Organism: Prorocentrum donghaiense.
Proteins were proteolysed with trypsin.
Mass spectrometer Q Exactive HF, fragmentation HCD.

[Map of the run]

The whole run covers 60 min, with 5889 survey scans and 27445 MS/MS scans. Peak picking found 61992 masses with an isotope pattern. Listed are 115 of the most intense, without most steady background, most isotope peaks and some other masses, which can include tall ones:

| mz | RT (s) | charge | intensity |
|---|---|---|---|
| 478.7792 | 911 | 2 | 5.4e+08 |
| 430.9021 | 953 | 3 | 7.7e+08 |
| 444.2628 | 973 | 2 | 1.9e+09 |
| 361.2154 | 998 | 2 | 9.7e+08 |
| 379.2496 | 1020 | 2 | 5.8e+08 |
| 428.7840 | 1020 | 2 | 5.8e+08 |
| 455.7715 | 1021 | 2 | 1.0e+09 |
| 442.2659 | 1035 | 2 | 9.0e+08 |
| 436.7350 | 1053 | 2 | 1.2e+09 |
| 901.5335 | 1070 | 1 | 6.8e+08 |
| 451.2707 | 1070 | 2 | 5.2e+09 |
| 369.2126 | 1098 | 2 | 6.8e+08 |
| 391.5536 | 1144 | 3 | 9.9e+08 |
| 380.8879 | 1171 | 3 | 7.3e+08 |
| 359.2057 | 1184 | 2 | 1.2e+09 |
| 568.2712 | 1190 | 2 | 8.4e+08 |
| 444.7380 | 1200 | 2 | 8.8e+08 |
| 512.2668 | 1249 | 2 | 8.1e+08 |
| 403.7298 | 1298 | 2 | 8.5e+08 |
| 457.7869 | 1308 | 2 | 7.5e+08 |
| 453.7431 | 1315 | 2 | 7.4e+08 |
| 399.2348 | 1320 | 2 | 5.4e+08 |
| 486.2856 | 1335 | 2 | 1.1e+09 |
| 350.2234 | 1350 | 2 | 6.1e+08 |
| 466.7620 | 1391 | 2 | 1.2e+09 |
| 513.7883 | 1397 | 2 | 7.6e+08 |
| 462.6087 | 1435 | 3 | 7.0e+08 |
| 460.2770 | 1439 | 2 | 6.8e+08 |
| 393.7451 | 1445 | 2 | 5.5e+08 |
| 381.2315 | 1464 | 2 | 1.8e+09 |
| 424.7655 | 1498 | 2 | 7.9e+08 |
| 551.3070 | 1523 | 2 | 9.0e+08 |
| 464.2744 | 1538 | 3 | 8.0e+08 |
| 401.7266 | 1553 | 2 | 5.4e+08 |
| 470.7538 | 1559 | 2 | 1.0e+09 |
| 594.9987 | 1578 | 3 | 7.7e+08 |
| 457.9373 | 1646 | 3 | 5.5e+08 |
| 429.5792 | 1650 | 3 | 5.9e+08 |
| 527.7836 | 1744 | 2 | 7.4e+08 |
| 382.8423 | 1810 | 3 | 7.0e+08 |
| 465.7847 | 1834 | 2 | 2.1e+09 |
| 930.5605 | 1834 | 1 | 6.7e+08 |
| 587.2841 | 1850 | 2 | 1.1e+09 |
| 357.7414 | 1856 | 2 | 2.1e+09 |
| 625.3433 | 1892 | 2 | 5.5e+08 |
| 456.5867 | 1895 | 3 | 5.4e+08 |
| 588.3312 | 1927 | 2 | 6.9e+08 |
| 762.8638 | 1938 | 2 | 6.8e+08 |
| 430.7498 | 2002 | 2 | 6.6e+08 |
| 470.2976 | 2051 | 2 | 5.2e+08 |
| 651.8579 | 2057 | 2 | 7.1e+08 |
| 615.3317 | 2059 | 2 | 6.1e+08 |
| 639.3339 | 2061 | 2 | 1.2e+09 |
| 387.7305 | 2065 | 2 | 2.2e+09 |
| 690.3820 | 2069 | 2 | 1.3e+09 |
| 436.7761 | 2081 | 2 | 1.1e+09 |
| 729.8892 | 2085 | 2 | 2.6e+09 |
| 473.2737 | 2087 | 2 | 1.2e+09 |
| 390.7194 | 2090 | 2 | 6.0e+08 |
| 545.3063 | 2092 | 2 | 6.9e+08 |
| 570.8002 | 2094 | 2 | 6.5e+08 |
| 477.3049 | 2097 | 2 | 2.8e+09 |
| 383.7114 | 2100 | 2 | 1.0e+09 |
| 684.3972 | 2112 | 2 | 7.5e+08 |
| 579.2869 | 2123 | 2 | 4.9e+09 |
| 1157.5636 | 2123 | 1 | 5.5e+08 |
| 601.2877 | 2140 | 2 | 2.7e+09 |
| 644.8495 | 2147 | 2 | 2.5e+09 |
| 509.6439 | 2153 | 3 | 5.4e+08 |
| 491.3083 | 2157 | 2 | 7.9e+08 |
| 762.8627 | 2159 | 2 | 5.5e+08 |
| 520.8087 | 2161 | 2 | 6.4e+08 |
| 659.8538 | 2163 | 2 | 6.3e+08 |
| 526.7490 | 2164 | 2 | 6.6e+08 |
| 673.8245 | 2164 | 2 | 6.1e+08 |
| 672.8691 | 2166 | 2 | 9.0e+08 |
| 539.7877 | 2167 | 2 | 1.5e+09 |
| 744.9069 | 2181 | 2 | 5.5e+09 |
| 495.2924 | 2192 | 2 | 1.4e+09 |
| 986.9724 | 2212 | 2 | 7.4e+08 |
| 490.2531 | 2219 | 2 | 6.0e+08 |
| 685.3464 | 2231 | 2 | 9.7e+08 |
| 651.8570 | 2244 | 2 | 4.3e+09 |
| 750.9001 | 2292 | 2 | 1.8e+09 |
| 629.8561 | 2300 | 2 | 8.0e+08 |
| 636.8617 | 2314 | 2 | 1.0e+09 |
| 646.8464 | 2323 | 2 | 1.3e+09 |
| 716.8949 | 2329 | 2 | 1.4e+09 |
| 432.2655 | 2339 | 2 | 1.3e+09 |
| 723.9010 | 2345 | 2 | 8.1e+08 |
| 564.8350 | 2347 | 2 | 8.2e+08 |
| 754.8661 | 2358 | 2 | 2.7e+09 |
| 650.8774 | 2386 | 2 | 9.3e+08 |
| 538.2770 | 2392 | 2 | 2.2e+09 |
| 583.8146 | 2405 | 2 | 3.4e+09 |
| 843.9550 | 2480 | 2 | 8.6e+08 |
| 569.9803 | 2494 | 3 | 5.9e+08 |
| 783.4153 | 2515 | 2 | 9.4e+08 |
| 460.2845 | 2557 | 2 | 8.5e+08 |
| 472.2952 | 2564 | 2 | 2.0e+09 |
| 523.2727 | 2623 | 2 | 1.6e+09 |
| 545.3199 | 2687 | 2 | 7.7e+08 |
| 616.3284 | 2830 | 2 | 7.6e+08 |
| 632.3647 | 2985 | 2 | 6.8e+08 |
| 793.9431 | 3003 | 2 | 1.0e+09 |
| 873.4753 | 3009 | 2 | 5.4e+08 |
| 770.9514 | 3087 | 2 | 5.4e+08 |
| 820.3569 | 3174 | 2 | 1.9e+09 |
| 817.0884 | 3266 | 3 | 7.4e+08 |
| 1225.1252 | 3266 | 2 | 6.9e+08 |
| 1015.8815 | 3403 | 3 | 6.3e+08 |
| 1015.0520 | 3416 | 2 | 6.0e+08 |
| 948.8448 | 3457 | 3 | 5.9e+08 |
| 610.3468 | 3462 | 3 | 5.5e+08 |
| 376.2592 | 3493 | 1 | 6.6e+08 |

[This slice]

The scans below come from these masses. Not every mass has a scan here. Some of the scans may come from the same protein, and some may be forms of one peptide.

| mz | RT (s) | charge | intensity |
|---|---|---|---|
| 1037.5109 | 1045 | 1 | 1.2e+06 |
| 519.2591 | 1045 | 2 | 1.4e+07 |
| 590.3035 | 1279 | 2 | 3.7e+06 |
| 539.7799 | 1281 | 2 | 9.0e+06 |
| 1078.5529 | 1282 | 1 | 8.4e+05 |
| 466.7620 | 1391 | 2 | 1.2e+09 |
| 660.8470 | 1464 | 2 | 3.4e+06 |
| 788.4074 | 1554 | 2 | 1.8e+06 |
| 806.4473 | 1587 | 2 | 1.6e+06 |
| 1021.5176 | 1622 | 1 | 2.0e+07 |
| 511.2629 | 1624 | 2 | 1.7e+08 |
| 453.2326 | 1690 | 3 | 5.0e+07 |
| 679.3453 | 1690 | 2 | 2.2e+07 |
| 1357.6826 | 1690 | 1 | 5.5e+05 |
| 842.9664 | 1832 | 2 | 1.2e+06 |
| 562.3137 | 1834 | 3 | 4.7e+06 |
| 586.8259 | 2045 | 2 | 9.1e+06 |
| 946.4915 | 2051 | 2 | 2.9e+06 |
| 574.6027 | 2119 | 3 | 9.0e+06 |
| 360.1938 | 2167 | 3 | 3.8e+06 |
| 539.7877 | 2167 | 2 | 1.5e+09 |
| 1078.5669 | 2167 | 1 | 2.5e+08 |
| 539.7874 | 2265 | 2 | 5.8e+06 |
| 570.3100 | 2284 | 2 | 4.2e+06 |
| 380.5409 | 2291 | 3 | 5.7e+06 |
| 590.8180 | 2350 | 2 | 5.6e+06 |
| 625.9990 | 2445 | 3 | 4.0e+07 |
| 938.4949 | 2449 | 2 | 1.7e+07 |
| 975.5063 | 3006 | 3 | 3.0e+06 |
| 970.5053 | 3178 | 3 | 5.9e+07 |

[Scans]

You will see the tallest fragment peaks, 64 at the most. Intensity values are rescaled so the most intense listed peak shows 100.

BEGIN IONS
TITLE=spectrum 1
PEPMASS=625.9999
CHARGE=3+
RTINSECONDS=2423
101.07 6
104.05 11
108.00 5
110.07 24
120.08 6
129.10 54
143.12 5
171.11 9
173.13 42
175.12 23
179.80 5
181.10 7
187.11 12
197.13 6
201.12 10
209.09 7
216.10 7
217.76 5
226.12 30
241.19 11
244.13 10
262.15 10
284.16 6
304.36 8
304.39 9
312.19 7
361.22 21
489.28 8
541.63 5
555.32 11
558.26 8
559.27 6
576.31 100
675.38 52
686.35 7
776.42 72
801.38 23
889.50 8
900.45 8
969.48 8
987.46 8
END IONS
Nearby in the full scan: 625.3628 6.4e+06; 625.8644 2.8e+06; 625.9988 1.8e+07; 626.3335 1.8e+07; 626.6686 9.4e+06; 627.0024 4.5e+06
Ion assignments: 175.12: y1, 262.15: y2, 361.22: y3, 489.28: y4, 576.31: y5, 675.38: y6, 776.42: y7, 889.50: y8, 244.13: b2, 555.32: b5, 686.35: b6, 801.38: b7, 900.45: b8, 559.27: y5-NH3, 226.12: b2-H2O, 969.48: b9-H2O, 173.13: int. SL-CO, 187.11: int. VS, 201.12: int. SL, 216.10: int. SQ, 312.19: int. PTI, 558.26: int. PTIMD, 101.07: Imm-Q, 104.05: Imm-M
Plausible peptides:
1. DKPTIMDVSLTVSQVSR: firm

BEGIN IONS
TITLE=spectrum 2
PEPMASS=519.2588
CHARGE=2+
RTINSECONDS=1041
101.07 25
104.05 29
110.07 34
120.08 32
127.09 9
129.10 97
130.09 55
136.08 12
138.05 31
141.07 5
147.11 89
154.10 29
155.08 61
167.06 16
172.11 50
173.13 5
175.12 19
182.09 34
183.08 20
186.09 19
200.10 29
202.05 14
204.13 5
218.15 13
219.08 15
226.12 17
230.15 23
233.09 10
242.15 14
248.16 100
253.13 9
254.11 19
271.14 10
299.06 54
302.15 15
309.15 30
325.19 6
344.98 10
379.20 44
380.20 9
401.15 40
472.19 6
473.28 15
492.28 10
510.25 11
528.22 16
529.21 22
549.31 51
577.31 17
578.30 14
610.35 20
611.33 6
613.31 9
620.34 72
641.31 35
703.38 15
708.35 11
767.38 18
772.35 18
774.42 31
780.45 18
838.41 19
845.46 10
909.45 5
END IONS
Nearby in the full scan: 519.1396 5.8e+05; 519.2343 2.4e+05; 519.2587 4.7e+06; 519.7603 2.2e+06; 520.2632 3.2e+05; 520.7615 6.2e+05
Ion assignments: 147.11: y1, 248.16: y2, 379.20: y3, 492.28: y4, 549.31: y5, 620.34: y6, 767.38: y7, 838.41: y8, 909.45: y9, 200.10: b2, 271.14: b3, 129.10: y1-H2O, 130.09: y1-NH3, 230.15: y2-H2O, 703.38: y7-CH4SO, 774.42: y8-CH4SO, 845.46: y9-CH4SO, 182.09: b2-H2O, 183.08: b2-NH3, 253.13: b3-H2O, 254.11: b3-NH3, 401.15: b4-NH3, 472.19: b5-NH3, 528.22: b6-H2O, 529.21: b6-NH3, 641.31: b7-H2O, 772.35: b8-H2O, 101.07: a1, 172.11: a2, 510.25: parent-H2O 2+, 219.08: int. AM(+15.99), 233.09: int. MT, 242.15: int. AGL, 302.15: int. GLM, 104.05: Imm-M
Plausible peptides:
1. QAAM(+15.99)AGLMTK: firm

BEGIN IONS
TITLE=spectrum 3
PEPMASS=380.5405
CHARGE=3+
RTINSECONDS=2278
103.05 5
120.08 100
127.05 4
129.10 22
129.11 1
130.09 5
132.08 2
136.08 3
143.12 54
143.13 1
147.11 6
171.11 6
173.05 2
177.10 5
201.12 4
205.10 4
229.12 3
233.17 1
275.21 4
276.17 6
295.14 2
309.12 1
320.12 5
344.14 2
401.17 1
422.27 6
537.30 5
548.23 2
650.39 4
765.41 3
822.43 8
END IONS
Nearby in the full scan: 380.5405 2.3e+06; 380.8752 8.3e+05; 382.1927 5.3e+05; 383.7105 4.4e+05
Ion assignments: 147.11: y1, 275.21: y2, 422.27: y3, 537.30: y4, 650.39: y5, 765.41: y6, 822.43: y7, 171.11: b2, 129.10: y1-H2O, 130.09: y1-NH3, 143.12: a2, 173.05: int. GD, 177.10: int. FG-CO, 201.12: int. DL-CO, 205.10: int. FG, 229.12: int. DL, 276.17: int. FK, 320.12: int. FGD, 344.14: int. DLD, 401.17: int. GDLD, 120.08: Imm-F
Plausible peptides:
1. GLFGDLDFKK: firm

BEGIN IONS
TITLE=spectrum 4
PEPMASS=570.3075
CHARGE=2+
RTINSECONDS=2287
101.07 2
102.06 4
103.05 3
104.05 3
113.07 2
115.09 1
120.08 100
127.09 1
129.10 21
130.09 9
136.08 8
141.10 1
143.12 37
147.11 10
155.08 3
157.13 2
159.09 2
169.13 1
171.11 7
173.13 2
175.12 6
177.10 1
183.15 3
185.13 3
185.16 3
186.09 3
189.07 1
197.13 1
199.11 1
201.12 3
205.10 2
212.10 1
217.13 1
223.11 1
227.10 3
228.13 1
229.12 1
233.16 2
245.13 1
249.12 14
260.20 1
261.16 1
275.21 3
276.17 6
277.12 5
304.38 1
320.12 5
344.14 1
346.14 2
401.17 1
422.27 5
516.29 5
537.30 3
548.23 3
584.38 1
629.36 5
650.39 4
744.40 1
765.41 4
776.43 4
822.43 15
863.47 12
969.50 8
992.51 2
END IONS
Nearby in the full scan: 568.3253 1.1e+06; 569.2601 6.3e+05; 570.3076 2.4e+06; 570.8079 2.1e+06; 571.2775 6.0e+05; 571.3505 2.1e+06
Same neutral mass as scan 3, in a different charge state and at about the same time. The peaks in common include that scan's b2, y1, y2, y3, y4, y5, y6 and y7.
Ion assignments: 147.11: y1, 275.21: y2, 422.27: y3, 537.30: y4, 650.39: y5, 765.41: y6, 822.43: y7, 969.50: y8, 171.11: b2, 129.10: y1-H2O, 130.09: y1-NH3, 143.12: a2, 177.10: int. FG-CO, 201.12: int. DL-CO, 205.10: int. FG, 229.12: int. DL, 233.16: int. LF-CO, 261.16: int. LF, 276.17: int. FK, 320.12: int. FGD, 344.14: int. DLD, 401.17: int. GDLD, 120.08: Imm-F
Plausible peptides:
1. GLFGDLDFKK: firm

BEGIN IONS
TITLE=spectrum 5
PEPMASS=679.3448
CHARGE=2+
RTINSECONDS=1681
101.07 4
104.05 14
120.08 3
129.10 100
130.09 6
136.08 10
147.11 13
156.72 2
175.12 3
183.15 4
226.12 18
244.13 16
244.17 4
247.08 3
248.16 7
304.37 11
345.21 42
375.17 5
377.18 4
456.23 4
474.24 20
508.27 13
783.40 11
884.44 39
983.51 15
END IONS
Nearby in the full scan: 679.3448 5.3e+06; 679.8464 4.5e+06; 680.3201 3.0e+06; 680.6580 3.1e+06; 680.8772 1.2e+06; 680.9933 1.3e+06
Ion assignments: 147.11: y1, 248.16: y2, 345.21: y3, 508.27: y4, 783.40: y6, 884.44: y7, 983.51: y8, 247.08: b2, 375.17: b3, 474.24: b4, 129.10: y1-H2O, 130.09: y1-NH3, 456.23: b4-H2O, 244.13: int. DK, 377.18: int. TFQ, 101.07: Imm-Q, 104.05: Imm-M, 120.08: Imm-F, 136.08: Imm-Y
Plausible peptides:
1. MDKVTFQYPTK: firm

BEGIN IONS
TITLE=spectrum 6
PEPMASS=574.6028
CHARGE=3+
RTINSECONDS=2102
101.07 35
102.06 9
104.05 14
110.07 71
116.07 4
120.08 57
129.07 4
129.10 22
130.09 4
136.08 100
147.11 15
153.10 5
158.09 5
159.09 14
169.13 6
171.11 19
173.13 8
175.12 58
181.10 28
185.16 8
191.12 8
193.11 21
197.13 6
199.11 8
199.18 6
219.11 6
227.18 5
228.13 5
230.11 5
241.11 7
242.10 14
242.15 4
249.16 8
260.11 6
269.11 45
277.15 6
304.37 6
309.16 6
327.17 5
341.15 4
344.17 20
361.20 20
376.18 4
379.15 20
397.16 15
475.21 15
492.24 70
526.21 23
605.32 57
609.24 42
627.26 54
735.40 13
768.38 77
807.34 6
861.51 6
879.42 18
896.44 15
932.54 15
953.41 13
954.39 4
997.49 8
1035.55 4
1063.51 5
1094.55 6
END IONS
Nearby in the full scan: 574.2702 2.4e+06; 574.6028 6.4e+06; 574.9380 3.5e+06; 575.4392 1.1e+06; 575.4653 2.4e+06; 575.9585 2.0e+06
Ion assignments: 175.12: y1, 361.20: y2, 492.24: y3, 605.32: y4, 768.38: y5, 896.44: y6, 997.49: y7, 1094.55: y8, 269.11: b2, 397.16: b3, 526.21: b4, 627.26: b5, 953.41: b8, 158.09: y1-NH3, 344.17: y2-NH3, 475.21: y3-NH3, 376.18: y5-NH3 2+, 879.42: y6-NH3, 379.15: b3-H2O, 609.24: b5-H2O, 807.34: b7-H2O, 241.11: a2, 171.11: int. TP-CO, 181.10: int. TP-H2O, 199.11: int. TP, 230.11: int. TQ, 249.16: int. YI-CO, 260.11: int. MQ, 277.15: int. YI, 309.16: int. PTQ-H2O, 327.17: int. PTQ, 101.07: Imm-Q, 102.06: Imm-E, 104.05: Imm-M, 110.07: Imm-H, 136.08: Imm-Y, 159.09: Imm-W
Plausible peptides:
1. HMQETPTQYIMWR selected as M+1: firm

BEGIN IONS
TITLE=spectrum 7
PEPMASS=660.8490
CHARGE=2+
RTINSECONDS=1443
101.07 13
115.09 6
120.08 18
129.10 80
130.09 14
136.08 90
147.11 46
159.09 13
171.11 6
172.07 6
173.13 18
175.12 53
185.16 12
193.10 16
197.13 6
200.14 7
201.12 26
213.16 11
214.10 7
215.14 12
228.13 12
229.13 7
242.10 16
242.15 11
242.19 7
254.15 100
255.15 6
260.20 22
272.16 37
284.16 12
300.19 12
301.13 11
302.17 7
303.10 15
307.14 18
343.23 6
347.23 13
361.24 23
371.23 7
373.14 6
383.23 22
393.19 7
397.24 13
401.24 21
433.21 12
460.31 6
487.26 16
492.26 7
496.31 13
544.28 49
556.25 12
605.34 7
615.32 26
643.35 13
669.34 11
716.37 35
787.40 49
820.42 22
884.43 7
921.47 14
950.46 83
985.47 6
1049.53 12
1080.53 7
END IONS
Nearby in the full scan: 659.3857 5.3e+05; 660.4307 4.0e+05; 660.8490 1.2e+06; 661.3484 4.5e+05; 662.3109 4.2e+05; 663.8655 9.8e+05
Ion assignments: 175.12: y1, 487.26: y4, 544.28: y5, 615.32: y6, 716.37: y7, 787.40: y8, 950.46: y9, 1049.53: y10, 272.16: b3, 371.23: b4, 605.34: b6, 254.15: b3-H2O, 343.23: a4, 185.16: int. LV-CO, 197.13: int. TL-H2O, 213.16: int. LV, 215.14: int. TL, 136.08: Imm-Y
Plausible peptides:
1. GTLVYATAGPNTR: firm

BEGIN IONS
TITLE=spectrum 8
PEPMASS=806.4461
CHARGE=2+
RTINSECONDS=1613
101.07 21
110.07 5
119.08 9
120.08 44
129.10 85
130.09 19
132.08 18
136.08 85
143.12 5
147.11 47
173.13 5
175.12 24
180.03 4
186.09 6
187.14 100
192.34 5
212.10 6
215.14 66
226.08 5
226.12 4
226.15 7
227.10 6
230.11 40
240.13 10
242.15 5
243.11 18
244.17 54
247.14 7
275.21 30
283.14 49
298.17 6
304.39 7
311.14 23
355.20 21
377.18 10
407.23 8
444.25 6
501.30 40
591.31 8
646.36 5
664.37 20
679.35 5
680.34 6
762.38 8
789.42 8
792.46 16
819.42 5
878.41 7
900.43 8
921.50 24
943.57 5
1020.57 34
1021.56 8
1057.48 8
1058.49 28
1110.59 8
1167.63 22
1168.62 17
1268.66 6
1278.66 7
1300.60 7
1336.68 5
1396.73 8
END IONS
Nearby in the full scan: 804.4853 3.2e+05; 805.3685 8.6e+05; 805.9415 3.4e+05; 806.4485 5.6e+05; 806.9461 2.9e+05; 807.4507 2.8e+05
Ion assignments: 147.11: y1, 275.21: y2, 501.30: y4, 664.37: y5, 792.46: y6, 921.50: y7, 1020.57: y8, 1167.63: y9, 1396.73: y11, 215.14: b2, 444.25: b4, 591.31: b5, 819.42: b7, 1110.59: b9, 1336.68: b11, 129.10: y1-H2O, 130.09: y1-NH3, 646.36: y5-H2O, 1278.66: y10-NH3, 298.17: b3-H2O, 187.14: a2, 212.10: int. TQ-H2O, 227.10: int. PE, 230.11: int. TQ, 247.14: int. FV, 355.20: int. PEK, 377.18: int. TQF, 101.07: Imm-Q, 120.08: Imm-F, 136.08: Imm-Y
Plausible peptides:
1. TLTQFVEKYPEKK selected as M+1: firm

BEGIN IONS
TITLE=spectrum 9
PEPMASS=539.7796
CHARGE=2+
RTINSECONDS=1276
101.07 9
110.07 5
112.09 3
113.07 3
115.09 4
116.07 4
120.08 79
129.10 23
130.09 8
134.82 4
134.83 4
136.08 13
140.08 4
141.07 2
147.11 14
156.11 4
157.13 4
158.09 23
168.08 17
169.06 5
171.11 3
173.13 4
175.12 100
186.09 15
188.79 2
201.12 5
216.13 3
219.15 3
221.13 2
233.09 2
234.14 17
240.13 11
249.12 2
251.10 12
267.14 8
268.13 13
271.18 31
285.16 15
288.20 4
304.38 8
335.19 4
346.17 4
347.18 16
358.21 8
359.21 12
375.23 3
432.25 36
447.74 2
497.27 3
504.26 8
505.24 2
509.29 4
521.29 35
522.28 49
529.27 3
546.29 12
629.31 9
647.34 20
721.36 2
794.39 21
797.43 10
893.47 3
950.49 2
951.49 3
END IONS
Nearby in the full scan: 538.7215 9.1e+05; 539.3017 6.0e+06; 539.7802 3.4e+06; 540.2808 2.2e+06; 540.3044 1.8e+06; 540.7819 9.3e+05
Ion assignments: 147.11: y1, 234.14: y2, 335.19: y3, 432.25: y4, 546.29: y5, 647.34: y6, 794.39: y7, 893.47: y8, 950.49: y9, 186.09: b2, 285.16: b3, 129.10: y1-H2O, 130.09: y1-NH3, 216.13: y2-H2O, 529.27: y5-NH3, 168.08: b2-H2O, 169.06: b2-NH3, 267.14: b3-H2O, 268.13: b3-NH3, 629.31: b6-H2O, 101.07: a1, 158.09: a2, 221.13: int. FT-CO, 249.12: int. FT, 120.08: Imm-F
Plausible peptides:
1. QGVFTNPTSK: firm

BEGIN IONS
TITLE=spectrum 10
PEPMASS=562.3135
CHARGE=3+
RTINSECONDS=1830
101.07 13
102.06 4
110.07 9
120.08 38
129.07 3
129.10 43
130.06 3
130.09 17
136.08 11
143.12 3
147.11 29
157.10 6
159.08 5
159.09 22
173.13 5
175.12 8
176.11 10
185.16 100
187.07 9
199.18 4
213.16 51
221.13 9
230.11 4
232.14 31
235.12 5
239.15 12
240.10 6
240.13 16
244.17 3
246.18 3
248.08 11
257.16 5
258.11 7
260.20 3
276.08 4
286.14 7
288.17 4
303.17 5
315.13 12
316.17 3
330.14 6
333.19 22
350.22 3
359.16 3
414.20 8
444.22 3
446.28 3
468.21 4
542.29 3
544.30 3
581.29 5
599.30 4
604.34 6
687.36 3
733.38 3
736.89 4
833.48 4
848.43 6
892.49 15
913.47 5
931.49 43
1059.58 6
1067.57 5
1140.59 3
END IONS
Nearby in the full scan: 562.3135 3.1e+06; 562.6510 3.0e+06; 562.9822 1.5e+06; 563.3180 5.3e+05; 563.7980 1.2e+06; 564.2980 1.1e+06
Ion assignments: 147.11: y1, 333.19: y2, 446.28: y3, 604.34: y5, 733.38: y6, 931.49: y8, 1059.58: y9, 687.36: y12 2+, 736.89: y13 2+, 213.16: b2, 129.10: y1-H2O, 130.09: y1-NH3, 316.17: y2-NH3, 913.47: y8-H2O, 185.16: a2, 157.10: int. VG, 159.08: int. GT, 187.07: int. GE, 230.11: int. EQ-CO, 240.10: int. EQ-H2O, 257.16: int. QK, 258.11: int. EQ, 286.14: int. VGE, 315.13: int. GEQ, 414.20: int. VGEQ, 599.30: int. PTEGTI, 101.07: Imm-Q, 102.06: Imm-E, 159.09: Imm-W
Plausible peptides:
1. VLVGEQKPTEGTIWK: firm

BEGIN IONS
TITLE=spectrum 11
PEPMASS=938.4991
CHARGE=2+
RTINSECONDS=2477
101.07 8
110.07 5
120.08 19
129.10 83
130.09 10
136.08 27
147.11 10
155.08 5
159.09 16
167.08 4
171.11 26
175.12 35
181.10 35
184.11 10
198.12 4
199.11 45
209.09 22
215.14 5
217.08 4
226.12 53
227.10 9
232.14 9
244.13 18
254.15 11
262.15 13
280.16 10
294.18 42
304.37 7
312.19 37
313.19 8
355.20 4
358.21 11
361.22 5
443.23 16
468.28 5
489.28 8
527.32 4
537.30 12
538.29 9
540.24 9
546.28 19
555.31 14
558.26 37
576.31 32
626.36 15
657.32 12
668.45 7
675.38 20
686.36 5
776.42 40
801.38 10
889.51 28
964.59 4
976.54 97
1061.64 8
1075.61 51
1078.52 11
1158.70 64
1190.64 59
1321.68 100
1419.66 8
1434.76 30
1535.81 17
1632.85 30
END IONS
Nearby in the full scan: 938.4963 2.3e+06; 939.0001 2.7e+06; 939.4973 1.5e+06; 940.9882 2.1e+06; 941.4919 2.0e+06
The same neutral mass as scan 1, at another charge. The peaks in common include scan 1's y1, y2, y3, y4, y5, y6, y7 and y8.
Ion assignments: 175.12: y1, 262.15: y2, 361.22: y3, 489.28: y4, 576.31: y5, 675.38: y6, 776.42: y7, 889.51: y8, 976.54: y9, 1075.61: y10, 1190.64: y11, 1321.68: y12, 1434.76: y13, 1535.81: y14, 1632.85: y15, 244.13: b2, 555.31: b5, 686.36: b6, 801.38: b7, 226.12: b2-H2O, 227.10: b2-NH3, 537.30: b5-H2O, 538.29: b5-NH3, 527.32: a5, 171.11: int. PT-CO, 181.10: int. PT-H2O, 199.11: int. PT, 215.14: int. TI, 294.18: int. PTI-H2O, 312.19: int. PTI, 443.23: int. PTIM, 558.26: int. PTIMD, 657.32: int. PTIMDV, 101.07: Imm-Q
Plausible peptides:
1. DKPTIMDVSLTVSQVSR: firm

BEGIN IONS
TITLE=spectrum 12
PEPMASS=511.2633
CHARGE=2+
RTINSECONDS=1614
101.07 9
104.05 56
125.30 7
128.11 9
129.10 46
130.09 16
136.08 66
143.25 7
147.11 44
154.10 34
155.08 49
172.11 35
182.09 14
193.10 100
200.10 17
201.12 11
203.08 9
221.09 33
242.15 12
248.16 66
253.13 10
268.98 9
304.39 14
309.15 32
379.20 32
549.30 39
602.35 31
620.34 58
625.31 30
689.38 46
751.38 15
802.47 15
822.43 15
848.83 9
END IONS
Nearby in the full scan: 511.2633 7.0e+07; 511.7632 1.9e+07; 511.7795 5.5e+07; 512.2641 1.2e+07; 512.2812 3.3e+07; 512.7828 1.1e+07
Compared with scan 2, this peptide measures about 15.99 Da lighter. The peaks in common include scan 2's b2, y1, y2, y3, y5 and y6. Shifted by that mass: scan 2's y7 to 751.38, y8 to 822.43.
Ion assignments: 147.11: y1, 248.16: y2, 379.20: y3, 549.30: y5, 620.34: y6, 751.38: y7, 822.43: y8, 200.10: b2, 129.10: y1-H2O, 130.09: y1-NH3, 182.09: b2-H2O, 253.13: b3-H2O, 625.31: b7-H2O, 101.07: a1, 172.11: a2, 203.08: int. AM, 242.15: int. AGL, 104.05: Imm-M
Plausible peptides:
1. QAAMAGLMTK: firm

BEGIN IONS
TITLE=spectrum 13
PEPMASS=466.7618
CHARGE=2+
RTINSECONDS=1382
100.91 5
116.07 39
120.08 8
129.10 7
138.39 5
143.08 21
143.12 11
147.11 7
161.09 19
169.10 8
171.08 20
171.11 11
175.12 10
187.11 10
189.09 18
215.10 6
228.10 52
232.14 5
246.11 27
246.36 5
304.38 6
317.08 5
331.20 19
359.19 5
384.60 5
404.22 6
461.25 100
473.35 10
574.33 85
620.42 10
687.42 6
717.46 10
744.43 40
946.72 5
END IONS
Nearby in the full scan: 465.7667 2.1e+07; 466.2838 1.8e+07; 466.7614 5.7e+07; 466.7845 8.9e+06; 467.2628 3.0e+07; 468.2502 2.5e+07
Ion assignments: 175.12: y1, 232.14: y2, 461.25: y5, 574.33: y6, 687.42: y7, 744.43: y8, 189.09: b2, 246.11: b3, 359.19: b4, 171.08: b2-H2O, 228.10: b3-H2O, 161.09: a2, 331.20: a4, 143.12: int. GL-CO, 171.11: int. GL
Plausible peptides:
1. STGLLGATGR: fair
2. STGLIGATGR: speculative

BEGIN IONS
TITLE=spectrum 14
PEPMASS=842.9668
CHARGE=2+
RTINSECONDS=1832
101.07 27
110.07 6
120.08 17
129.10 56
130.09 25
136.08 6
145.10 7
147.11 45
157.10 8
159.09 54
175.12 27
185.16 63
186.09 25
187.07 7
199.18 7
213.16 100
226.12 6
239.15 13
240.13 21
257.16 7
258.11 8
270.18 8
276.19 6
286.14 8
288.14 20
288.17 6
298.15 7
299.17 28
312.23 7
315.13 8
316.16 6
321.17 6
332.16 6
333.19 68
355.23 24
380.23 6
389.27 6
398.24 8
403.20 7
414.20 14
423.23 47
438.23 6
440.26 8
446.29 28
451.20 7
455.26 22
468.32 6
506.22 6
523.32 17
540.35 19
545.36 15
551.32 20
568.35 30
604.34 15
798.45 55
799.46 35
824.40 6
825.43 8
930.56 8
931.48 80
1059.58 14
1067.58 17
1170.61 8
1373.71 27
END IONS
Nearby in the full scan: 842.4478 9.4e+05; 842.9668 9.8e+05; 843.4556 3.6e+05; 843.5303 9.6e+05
Same neutral mass as scan 10, at another charge and at about the same time. Shared peaks include scan 10's b2, y1, y2, y5, y8 and y9.
Ion assignments: 147.11: y1, 333.19: y2, 604.34: y5, 931.48: y8, 1059.58: y9, 1373.71: y12, 213.16: b2, 312.23: b3, 129.10: y1-H2O, 130.09: y1-NH3, 316.16: y2-NH3, 1170.61: y10-NH3, 185.16: a2, 270.18: int. LVG, 286.14: int. VGE, 315.13: int. GEQ, 414.20: int. VGEQ, 455.26: int. QKPT, 101.07: Imm-Q, 159.09: Imm-W
Plausible peptides:
1. VLVGEQKPTEGTIWK: firm

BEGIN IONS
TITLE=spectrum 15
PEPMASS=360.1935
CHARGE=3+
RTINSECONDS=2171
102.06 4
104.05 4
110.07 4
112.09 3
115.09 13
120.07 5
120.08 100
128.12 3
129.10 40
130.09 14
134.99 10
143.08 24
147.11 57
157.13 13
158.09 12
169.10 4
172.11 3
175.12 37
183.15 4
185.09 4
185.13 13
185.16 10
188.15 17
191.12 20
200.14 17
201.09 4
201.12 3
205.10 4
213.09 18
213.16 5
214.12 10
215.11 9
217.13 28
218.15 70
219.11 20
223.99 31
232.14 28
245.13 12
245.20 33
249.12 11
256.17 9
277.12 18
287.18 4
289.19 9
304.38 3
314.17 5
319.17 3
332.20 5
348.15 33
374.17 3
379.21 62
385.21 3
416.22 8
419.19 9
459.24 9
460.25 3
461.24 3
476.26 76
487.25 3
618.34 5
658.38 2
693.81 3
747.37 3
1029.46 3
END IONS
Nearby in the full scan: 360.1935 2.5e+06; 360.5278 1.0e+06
Ion assignments: 175.12: y1, 232.14: y2, 379.21: y3, 476.26: y4, 618.34: y6, 747.37: y7, 185.13: b2, 332.20: b3, 461.24: b4, 158.09: y1-NH3, 215.11: y2-NH3, 459.24: y4-NH3, 157.13: a2, 348.15: int. AFE, 419.19: int. AFEA, 102.06: Imm-E, 112.09: Imm-R-NH3, 120.08: Imm-F
Plausible peptides:
1. LAFEAAPFGR: firm

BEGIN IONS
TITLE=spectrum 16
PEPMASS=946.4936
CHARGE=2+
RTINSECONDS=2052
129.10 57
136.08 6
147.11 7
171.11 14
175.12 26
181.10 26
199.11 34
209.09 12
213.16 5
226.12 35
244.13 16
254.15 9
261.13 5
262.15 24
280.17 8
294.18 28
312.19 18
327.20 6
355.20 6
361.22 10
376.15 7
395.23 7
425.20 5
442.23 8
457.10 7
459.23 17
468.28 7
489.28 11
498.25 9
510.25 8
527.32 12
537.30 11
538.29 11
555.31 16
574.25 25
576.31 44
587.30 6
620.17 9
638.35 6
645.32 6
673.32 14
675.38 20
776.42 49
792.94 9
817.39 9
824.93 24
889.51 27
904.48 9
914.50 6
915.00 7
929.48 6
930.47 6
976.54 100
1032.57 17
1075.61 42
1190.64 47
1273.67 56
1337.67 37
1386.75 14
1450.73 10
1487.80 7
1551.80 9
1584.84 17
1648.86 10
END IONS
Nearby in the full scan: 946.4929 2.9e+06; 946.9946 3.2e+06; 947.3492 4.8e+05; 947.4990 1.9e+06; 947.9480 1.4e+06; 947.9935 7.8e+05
Relative to scan 11, the neutral mass is about 15.99 Da heavier. Recurring here: that scan's y4, y5, y6, y7, y8, y9, y10 and y11. Shifted by that mass: scan 11's b7 to 817.39, y12 to 1337.67, y13 to 1450.73, y14 to 1551.80, y15 to 1648.86.
Ion assignments: 175.12: y1, 262.15: y2, 361.22: y3, 489.28: y4, 576.31: y5, 675.38: y6, 776.42: y7, 889.51: y8, 976.54: y9, 1075.61: y10, 1190.64: y11, 1337.67: y12, 1450.73: y13, 1551.80: y14, 1648.86: y15, 824.93: y15 2+, 244.13: b2, 442.23: b4, 555.31: b5, 817.39: b7, 587.30: y11-NH3 2+, 1273.67: y12-CH4SO, 1386.75: y13-CH4SO, 1487.80: y14-CH4SO, 792.94: y15-CH4SO 2+, 226.12: b2-H2O, 425.20: b4-NH3, 537.30: b5-H2O, 538.29: b5-NH3, 638.35: b6-CH4SO, 527.32: a5, 914.50: parent-CH4SO 2+, 171.11: int. PT-CO, 181.10: int. PT-H2O, 199.11: int. PT, 261.13: int. IM(+15.99), 294.18: int. PTI-H2O, 312.19: int. PTI, 327.20: int. KPT, 376.15: int. IM(+15.99)D, 459.23: int. PTIM(+15.99), 574.25: int. PTIM(+15.99)D, 673.32: int. PTIM(+15.99)DV, 915.00: parent-CH4SO 2+ iso1
Plausible peptides:
1. DKPTIM(+15.99)DVSLTVSQVSR: firm

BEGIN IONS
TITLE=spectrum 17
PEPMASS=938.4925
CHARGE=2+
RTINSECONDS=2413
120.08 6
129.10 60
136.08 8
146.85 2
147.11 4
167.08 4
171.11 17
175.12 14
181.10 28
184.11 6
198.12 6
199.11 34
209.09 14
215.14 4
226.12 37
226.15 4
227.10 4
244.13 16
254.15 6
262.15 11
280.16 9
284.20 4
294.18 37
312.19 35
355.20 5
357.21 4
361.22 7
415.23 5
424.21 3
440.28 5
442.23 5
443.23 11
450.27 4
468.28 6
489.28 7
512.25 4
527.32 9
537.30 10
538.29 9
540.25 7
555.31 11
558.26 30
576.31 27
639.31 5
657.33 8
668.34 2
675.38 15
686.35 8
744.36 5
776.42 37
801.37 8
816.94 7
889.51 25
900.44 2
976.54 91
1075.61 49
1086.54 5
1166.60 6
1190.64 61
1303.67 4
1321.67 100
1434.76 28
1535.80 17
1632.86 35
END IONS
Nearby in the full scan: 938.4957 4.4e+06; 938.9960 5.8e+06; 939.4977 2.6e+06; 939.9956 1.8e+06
Same neutral mass as scan 1, at another charge and at about the same time. The peaks in common include scan 1's y1, y2, y3, y4, y5, y6, y7 and y8.
Ion assignments: 175.12: y1, 262.15: y2, 361.22: y3, 489.28: y4, 576.31: y5, 675.38: y6, 776.42: y7, 889.51: y8, 976.54: y9, 1075.61: y10, 1190.64: y11, 1321.67: y12, 1434.76: y13, 1535.80: y14, 1632.86: y15, 816.94: y15 2+, 244.13: b2, 442.23: b4, 555.31: b5, 686.35: b6, 801.37: b7, 900.44: b8, 1303.67: y12-H2O, 226.12: b2-H2O, 227.10: b2-NH3, 424.21: b4-H2O, 537.30: b5-H2O, 538.29: b5-NH3, 668.34: b6-H2O, 171.11: int. PT-CO, 181.10: int. PT-H2O, 199.11: int. PT, 215.14: int. TI, 226.15: int. KP, 294.18: int. PTI-H2O, 312.19: int. PTI, 440.28: int. KPTI, 558.26: int. PTIMD, 657.33: int. PTIMDV
Plausible peptides:
1. DKPTIMDVSLTVSQVSR: firm

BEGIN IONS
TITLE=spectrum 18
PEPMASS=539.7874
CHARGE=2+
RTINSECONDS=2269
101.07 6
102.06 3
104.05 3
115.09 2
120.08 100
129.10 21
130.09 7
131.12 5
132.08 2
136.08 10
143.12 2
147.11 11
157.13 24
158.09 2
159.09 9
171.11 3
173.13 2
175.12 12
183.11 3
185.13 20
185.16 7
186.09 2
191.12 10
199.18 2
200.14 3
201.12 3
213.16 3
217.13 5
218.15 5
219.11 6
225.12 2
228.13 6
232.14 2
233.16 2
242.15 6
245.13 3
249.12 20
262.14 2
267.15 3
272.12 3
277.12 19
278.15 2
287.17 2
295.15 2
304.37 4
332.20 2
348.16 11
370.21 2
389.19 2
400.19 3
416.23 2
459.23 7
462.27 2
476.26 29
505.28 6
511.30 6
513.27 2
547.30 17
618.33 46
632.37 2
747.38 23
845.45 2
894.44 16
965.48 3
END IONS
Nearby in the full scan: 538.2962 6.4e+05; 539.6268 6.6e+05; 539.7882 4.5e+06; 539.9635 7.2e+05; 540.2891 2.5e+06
Same neutral mass as scan 15, at another charge, but 2 min later. Recurring here: that scan's b2, b3, y1, y2, y4, y6 and y7.
Ion assignments: 175.12: y1, 232.14: y2, 476.26: y4, 547.30: y5, 618.33: y6, 747.38: y7, 894.44: y8, 965.48: y9, 185.13: b2, 332.20: b3, 158.09: y1-NH3, 459.23: y4-NH3, 157.13: a2, 191.12: int. AF-CO, 217.13: int. PF-CO, 219.11: int. AF, 245.13: int. PF, 249.12: int. FE-CO, 272.12: int. EAA, 277.12: int. FE, 348.16: int. AFE, 102.06: Imm-E, 120.08: Imm-F
Plausible peptides:
1. LAFEAAPFGR: firm

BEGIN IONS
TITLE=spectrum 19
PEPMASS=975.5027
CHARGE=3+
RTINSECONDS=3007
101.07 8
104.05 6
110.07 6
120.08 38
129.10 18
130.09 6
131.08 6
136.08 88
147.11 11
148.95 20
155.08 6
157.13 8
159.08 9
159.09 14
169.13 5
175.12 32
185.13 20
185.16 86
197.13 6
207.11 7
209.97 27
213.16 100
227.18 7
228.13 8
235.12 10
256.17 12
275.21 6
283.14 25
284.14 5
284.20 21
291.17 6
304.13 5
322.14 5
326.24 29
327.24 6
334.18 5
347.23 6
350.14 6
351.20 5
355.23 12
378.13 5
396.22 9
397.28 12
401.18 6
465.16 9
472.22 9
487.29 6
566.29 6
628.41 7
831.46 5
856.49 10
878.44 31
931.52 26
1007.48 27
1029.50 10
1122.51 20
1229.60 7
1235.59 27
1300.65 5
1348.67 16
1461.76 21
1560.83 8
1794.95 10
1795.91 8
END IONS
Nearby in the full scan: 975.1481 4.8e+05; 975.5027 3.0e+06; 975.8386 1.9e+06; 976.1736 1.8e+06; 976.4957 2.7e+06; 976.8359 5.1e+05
Ion assignments: 175.12: y1, 566.29: y4, 878.44: y7, 1007.48: y8, 1122.51: y9, 1235.59: y10, 1348.67: y11, 1461.76: y12, 1560.83: y13, 1794.95: y15, 213.16: b2, 326.24: b3, 397.28: b4, 185.16: a2, 131.08: int. AS-CO, 157.13: int. LA-CO, 159.08: int. AS, 185.13: int. LA, 227.18: int. LI, 256.17: int. LAA, 284.20: int. VLA, 355.23: int. VLAA, 101.07: Imm-Q, 104.05: Imm-M, 110.07: Imm-H, 136.08: Imm-Y, 159.09: Imm-W
Plausible peptides:
1. IVLAASM(+15.99)WQNPHVLILDEPTNYLDR: firm

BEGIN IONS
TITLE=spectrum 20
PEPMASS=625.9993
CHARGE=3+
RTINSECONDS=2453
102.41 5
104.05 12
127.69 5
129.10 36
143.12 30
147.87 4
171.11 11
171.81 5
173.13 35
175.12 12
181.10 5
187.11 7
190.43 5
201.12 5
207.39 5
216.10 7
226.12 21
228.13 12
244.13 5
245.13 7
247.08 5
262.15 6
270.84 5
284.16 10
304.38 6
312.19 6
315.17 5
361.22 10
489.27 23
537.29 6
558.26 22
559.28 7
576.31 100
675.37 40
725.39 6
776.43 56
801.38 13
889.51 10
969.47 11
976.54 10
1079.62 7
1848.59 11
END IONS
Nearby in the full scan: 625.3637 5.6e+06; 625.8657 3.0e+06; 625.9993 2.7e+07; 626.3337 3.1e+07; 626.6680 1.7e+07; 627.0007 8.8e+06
The same precursor as scan 1. Shared peaks include scan 1's y1, y2, y3, y4, y5, y6, y7 and y8.
Ion assignments: 175.12: y1, 262.15: y2, 361.22: y3, 489.27: y4, 576.31: y5, 675.37: y6, 776.43: y7, 889.51: y8, 976.54: y9, 244.13: b2, 801.38: b7, 245.13: y2-NH3, 559.28: y5-NH3, 226.12: b2-H2O, 969.47: b9-H2O, 173.13: int. SL-CO, 187.11: int. VS, 201.12: int. SL, 216.10: int. SQ, 228.13: int. QV, 247.08: int. MD, 312.19: int. PTI, 558.26: int. PTIMD, 104.05: Imm-M
Plausible peptides:
1. DKPTIMDVSLTVSQVSR: firm

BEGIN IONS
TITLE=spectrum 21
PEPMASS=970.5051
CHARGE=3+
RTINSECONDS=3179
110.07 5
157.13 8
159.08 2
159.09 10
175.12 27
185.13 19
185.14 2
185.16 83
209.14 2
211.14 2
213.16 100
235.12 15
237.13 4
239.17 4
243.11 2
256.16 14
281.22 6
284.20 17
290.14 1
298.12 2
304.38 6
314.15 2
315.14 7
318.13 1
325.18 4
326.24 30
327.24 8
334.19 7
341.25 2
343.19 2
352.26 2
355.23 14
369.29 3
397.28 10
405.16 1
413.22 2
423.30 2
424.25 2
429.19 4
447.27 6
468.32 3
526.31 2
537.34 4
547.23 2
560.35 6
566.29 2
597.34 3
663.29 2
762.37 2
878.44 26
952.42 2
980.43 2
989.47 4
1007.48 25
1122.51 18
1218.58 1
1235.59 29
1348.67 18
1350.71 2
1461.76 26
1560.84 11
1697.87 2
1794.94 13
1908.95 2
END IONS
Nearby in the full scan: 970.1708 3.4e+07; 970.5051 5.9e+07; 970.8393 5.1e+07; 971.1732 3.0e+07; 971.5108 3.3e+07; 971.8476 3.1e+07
Ion assignments: 175.12: y1, 290.14: y2, 566.29: y4, 878.44: y7, 1007.48: y8, 1122.51: y9, 1235.59: y10, 1461.76: y12, 1697.87: y14, 1794.94: y15, 1908.95: y16, 213.16: b2, 326.24: b3, 397.28: b4, 468.32: b5, 1348.67: b12, 1560.84: b14, 989.47: y8-H2O, 1218.58: y10-NH3, 537.34: b6-H2O, 185.16: a2, 369.29: a4, 157.13: int. LA-CO, 159.08: int. AS, 185.13: int. LA, 209.14: int. HV-CO, 235.12: int. PH, 237.13: int. HV, 243.11: int. QN, 256.16: int. LAA, 284.20: int. VLA, 315.14: int. WQ, 318.13: int. MW, 334.19: int. PHV, 343.19: int. LAAS, 355.23: int. VLAA, 405.16: int. SMW, 429.19: int. WQN, 560.35: int. PHVLI, 110.07: Imm-H, 159.09: Imm-W
Plausible peptides:
1. IVLAASMWQNPHVLILDEPTNYLDR selected as M+1: good

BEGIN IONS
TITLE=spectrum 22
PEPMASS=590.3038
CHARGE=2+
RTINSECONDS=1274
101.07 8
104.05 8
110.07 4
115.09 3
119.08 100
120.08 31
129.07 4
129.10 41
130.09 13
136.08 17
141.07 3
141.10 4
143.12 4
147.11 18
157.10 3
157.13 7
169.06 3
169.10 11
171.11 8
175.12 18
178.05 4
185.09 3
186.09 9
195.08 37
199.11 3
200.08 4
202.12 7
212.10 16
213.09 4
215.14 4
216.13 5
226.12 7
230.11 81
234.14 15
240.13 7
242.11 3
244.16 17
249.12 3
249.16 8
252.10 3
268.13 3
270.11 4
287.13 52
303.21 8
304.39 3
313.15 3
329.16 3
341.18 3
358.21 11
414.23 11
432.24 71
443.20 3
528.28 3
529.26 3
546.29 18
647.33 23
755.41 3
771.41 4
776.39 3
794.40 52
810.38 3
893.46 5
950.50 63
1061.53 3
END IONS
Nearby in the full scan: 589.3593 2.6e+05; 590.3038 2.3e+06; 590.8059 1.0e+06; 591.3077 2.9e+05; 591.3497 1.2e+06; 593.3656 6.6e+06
Against scan 9, this peptide measures about 101.05 Da heavier. Shared peaks include that scan's y1, y2, y4, y5, y6, y7 and y9. Shifted by that mass: that scan's b2 to 287.13 (b3 here).
Ion assignments: 147.11: y1, 234.14: y2, 432.24: y4, 546.29: y5, 647.33: y6, 794.40: y7, 950.50: y9, 230.11: b2, 287.13: b3, 129.10: y1-H2O, 130.09: y1-NH3, 216.13: y2-H2O, 414.23: y4-H2O, 528.28: y5-H2O, 529.26: y5-NH3, 776.39: y7-H2O, 1061.53: y10-NH3, 212.10: b2-H2O, 213.09: b2-NH3, 270.11: b3-NH3, 202.12: a2, 157.10: int. GV, 171.11: int. PT-CO, 186.09: int. QG, 199.11: int. PT, 249.12: int. FT, 313.15: int. TNP, 101.07: Imm-Q, 120.08: Imm-F
Plausible peptides:
1. TQGVFTNPTSK: firm

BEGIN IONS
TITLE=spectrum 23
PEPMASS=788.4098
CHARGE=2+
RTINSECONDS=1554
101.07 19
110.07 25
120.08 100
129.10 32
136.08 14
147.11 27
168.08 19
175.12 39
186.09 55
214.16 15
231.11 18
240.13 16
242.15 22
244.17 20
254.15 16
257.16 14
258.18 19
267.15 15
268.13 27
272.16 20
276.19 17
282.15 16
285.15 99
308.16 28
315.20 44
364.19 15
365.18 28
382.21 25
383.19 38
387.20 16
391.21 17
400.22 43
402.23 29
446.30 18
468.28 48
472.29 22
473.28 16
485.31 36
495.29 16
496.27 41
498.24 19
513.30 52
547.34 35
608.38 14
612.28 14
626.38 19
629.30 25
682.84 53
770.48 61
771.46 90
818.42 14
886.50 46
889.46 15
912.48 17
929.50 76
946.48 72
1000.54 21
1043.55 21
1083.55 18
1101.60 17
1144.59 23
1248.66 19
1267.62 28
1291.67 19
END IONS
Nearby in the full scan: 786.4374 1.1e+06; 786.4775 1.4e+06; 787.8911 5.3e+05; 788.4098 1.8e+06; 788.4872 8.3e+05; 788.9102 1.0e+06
Compared with scan 9, the neutral mass is about 497.26 Da heavier. The peaks in common include scan 9's b2, b3 and y1. Moved by the same mass: that scan's y4 to 929.50 (y9 here), y5 to 1043.55 (y10 here), y6 to 1144.59 (y11 here), y7 to 1291.67 (y12 here).
Ion assignments: 147.11: y1, 315.20: y3, 402.23: y4, 473.28: y5, 929.50: y9, 1043.55: y10, 1144.59: y11, 1291.67: y12, 186.09: b2, 285.15: b3, 129.10: y1-H2O, 912.48: y9-NH3, 168.08: b2-H2O, 267.15: b3-H2O, 268.13: b3-NH3, 629.30: b6-H2O, 101.07: a1, 257.16: a3, 120.08: Imm-F
Plausible peptides:
1. QGVFTNPTSK(+43.01)ASPAK: good

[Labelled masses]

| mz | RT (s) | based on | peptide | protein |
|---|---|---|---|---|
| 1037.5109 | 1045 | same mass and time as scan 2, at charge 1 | QAAM(+15.99)AGLMTK | ABC transporter domain-containing protein (A0ABN9RVK7) |
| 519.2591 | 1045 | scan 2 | QAAM(+15.99)AGLMTK | ABC transporter domain-containing protein (A0ABN9RVK7) |
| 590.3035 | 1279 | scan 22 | TQGVFTNPTSK | fructose-bisphosphatase (A0ABN9WTR9) |
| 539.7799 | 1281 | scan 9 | QGVFTNPTSK | fructose-bisphosphatase (A0ABN9WTR9) |
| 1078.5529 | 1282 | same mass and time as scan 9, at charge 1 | QGVFTNPTSK | fructose-bisphosphatase (A0ABN9WTR9) |
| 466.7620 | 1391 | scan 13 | STGLLGATGR (I or L uncertain) | fructose-bisphosphatase (A0ABN9WTR9) |
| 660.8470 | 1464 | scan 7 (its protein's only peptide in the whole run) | GTLVYATAGPNTR | Peptidyl-prolyl cis-trans isomerase (A0ABN9RXQ2) (rests on one peptide) |
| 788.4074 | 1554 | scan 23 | QGVFTNPTSK(+43.01)ASPAK | fructose-bisphosphatase (A0ABN9WTR9) |
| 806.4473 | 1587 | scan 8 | TLTQFVEKYPEKK selected as M+1 | ABC transporter domain-containing protein (A0ABN9RVK7) |
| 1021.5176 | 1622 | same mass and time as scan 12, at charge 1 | QAAMAGLMTK | ABC transporter domain-containing protein (A0ABN9RVK7) |
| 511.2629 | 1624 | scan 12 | QAAMAGLMTK | ABC transporter domain-containing protein (A0ABN9RVK7) |
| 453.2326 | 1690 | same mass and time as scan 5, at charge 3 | MDKVTFQYPTK | ABC transporter domain-containing protein (A0ABN9RVK7) |
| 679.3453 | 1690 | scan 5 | MDKVTFQYPTK | ABC transporter domain-containing protein (A0ABN9RVK7) |
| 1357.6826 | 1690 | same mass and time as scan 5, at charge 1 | MDKVTFQYPTK | ABC transporter domain-containing protein (A0ABN9RVK7) |
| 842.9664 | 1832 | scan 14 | VLVGEQKPTEGTIWK | ABC transporter domain-containing protein (A0ABN9RVK7) |
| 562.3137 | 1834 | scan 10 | VLVGEQKPTEGTIWK | ABC transporter domain-containing protein (A0ABN9RVK7) |
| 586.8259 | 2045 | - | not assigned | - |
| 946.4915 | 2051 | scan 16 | DKPTIM(+15.99)DVSLTVSQVSR | ABC transporter domain-containing protein (A0ABN9RVK7) |
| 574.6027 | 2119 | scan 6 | HMQETPTQYIMWR selected as M+1 | ABC transporter domain-containing protein (A0ABN9RVK7) |
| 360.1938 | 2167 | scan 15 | LAFEAAPFGR | fructose-bisphosphatase (A0ABN9WTR9) |
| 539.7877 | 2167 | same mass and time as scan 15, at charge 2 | LAFEAAPFGR | fructose-bisphosphatase (A0ABN9WTR9) |
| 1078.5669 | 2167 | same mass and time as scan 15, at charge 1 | LAFEAAPFGR | fructose-bisphosphatase (A0ABN9WTR9) |
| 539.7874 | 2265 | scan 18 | LAFEAAPFGR | fructose-bisphosphatase (A0ABN9WTR9) |
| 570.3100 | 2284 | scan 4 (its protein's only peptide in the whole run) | GLFGDLDFKK | threonine synthase (A0ABN9X9D0) (rests on one peptide) |
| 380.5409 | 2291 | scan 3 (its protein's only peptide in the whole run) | GLFGDLDFKK | threonine synthase (A0ABN9X9D0) (rests on one peptide) |
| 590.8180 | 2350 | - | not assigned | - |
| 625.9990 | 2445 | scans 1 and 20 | DKPTIMDVSLTVSQVSR | ABC transporter domain-containing protein (A0ABN9RVK7) |
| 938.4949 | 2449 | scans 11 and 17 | DKPTIMDVSLTVSQVSR | ABC transporter domain-containing protein (A0ABN9RVK7) |
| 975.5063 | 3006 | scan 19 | IVLAASM(+15.99)WQNPHVLILDEPTNYLDR | ABC transporter domain-containing protein (A0ABN9RVK7) |
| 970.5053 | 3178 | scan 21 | IVLAASMWQNPHVLILDEPTNYLDR selected as M+1 | ABC transporter domain-containing protein (A0ABN9RVK7) |

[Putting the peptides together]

- Scans 1, 2, 5, 6, 8, 10, 11, 12, 14, 16, 17, 19, 20 and 21: 7 peptides of ABC transporter domain-containing protein (PCOR1329_LOCUS23944, A0ABN9RVK7, Prorocentrum cordatum). These scans cover residues 595-607, 640-667, 684-698, 718-730, 844-853 and 890-914 of its 1042 residues.
- Scans 9, 13, 15, 18, 22 and 23: 5 peptides of fructose-bisphosphatase (PCOR1329_LOCUS69650, A0ABN9WTR9, Prorocentrum cordatum). These scans cover residues 390-399, 495-510 and 513-522 of its 576 residues.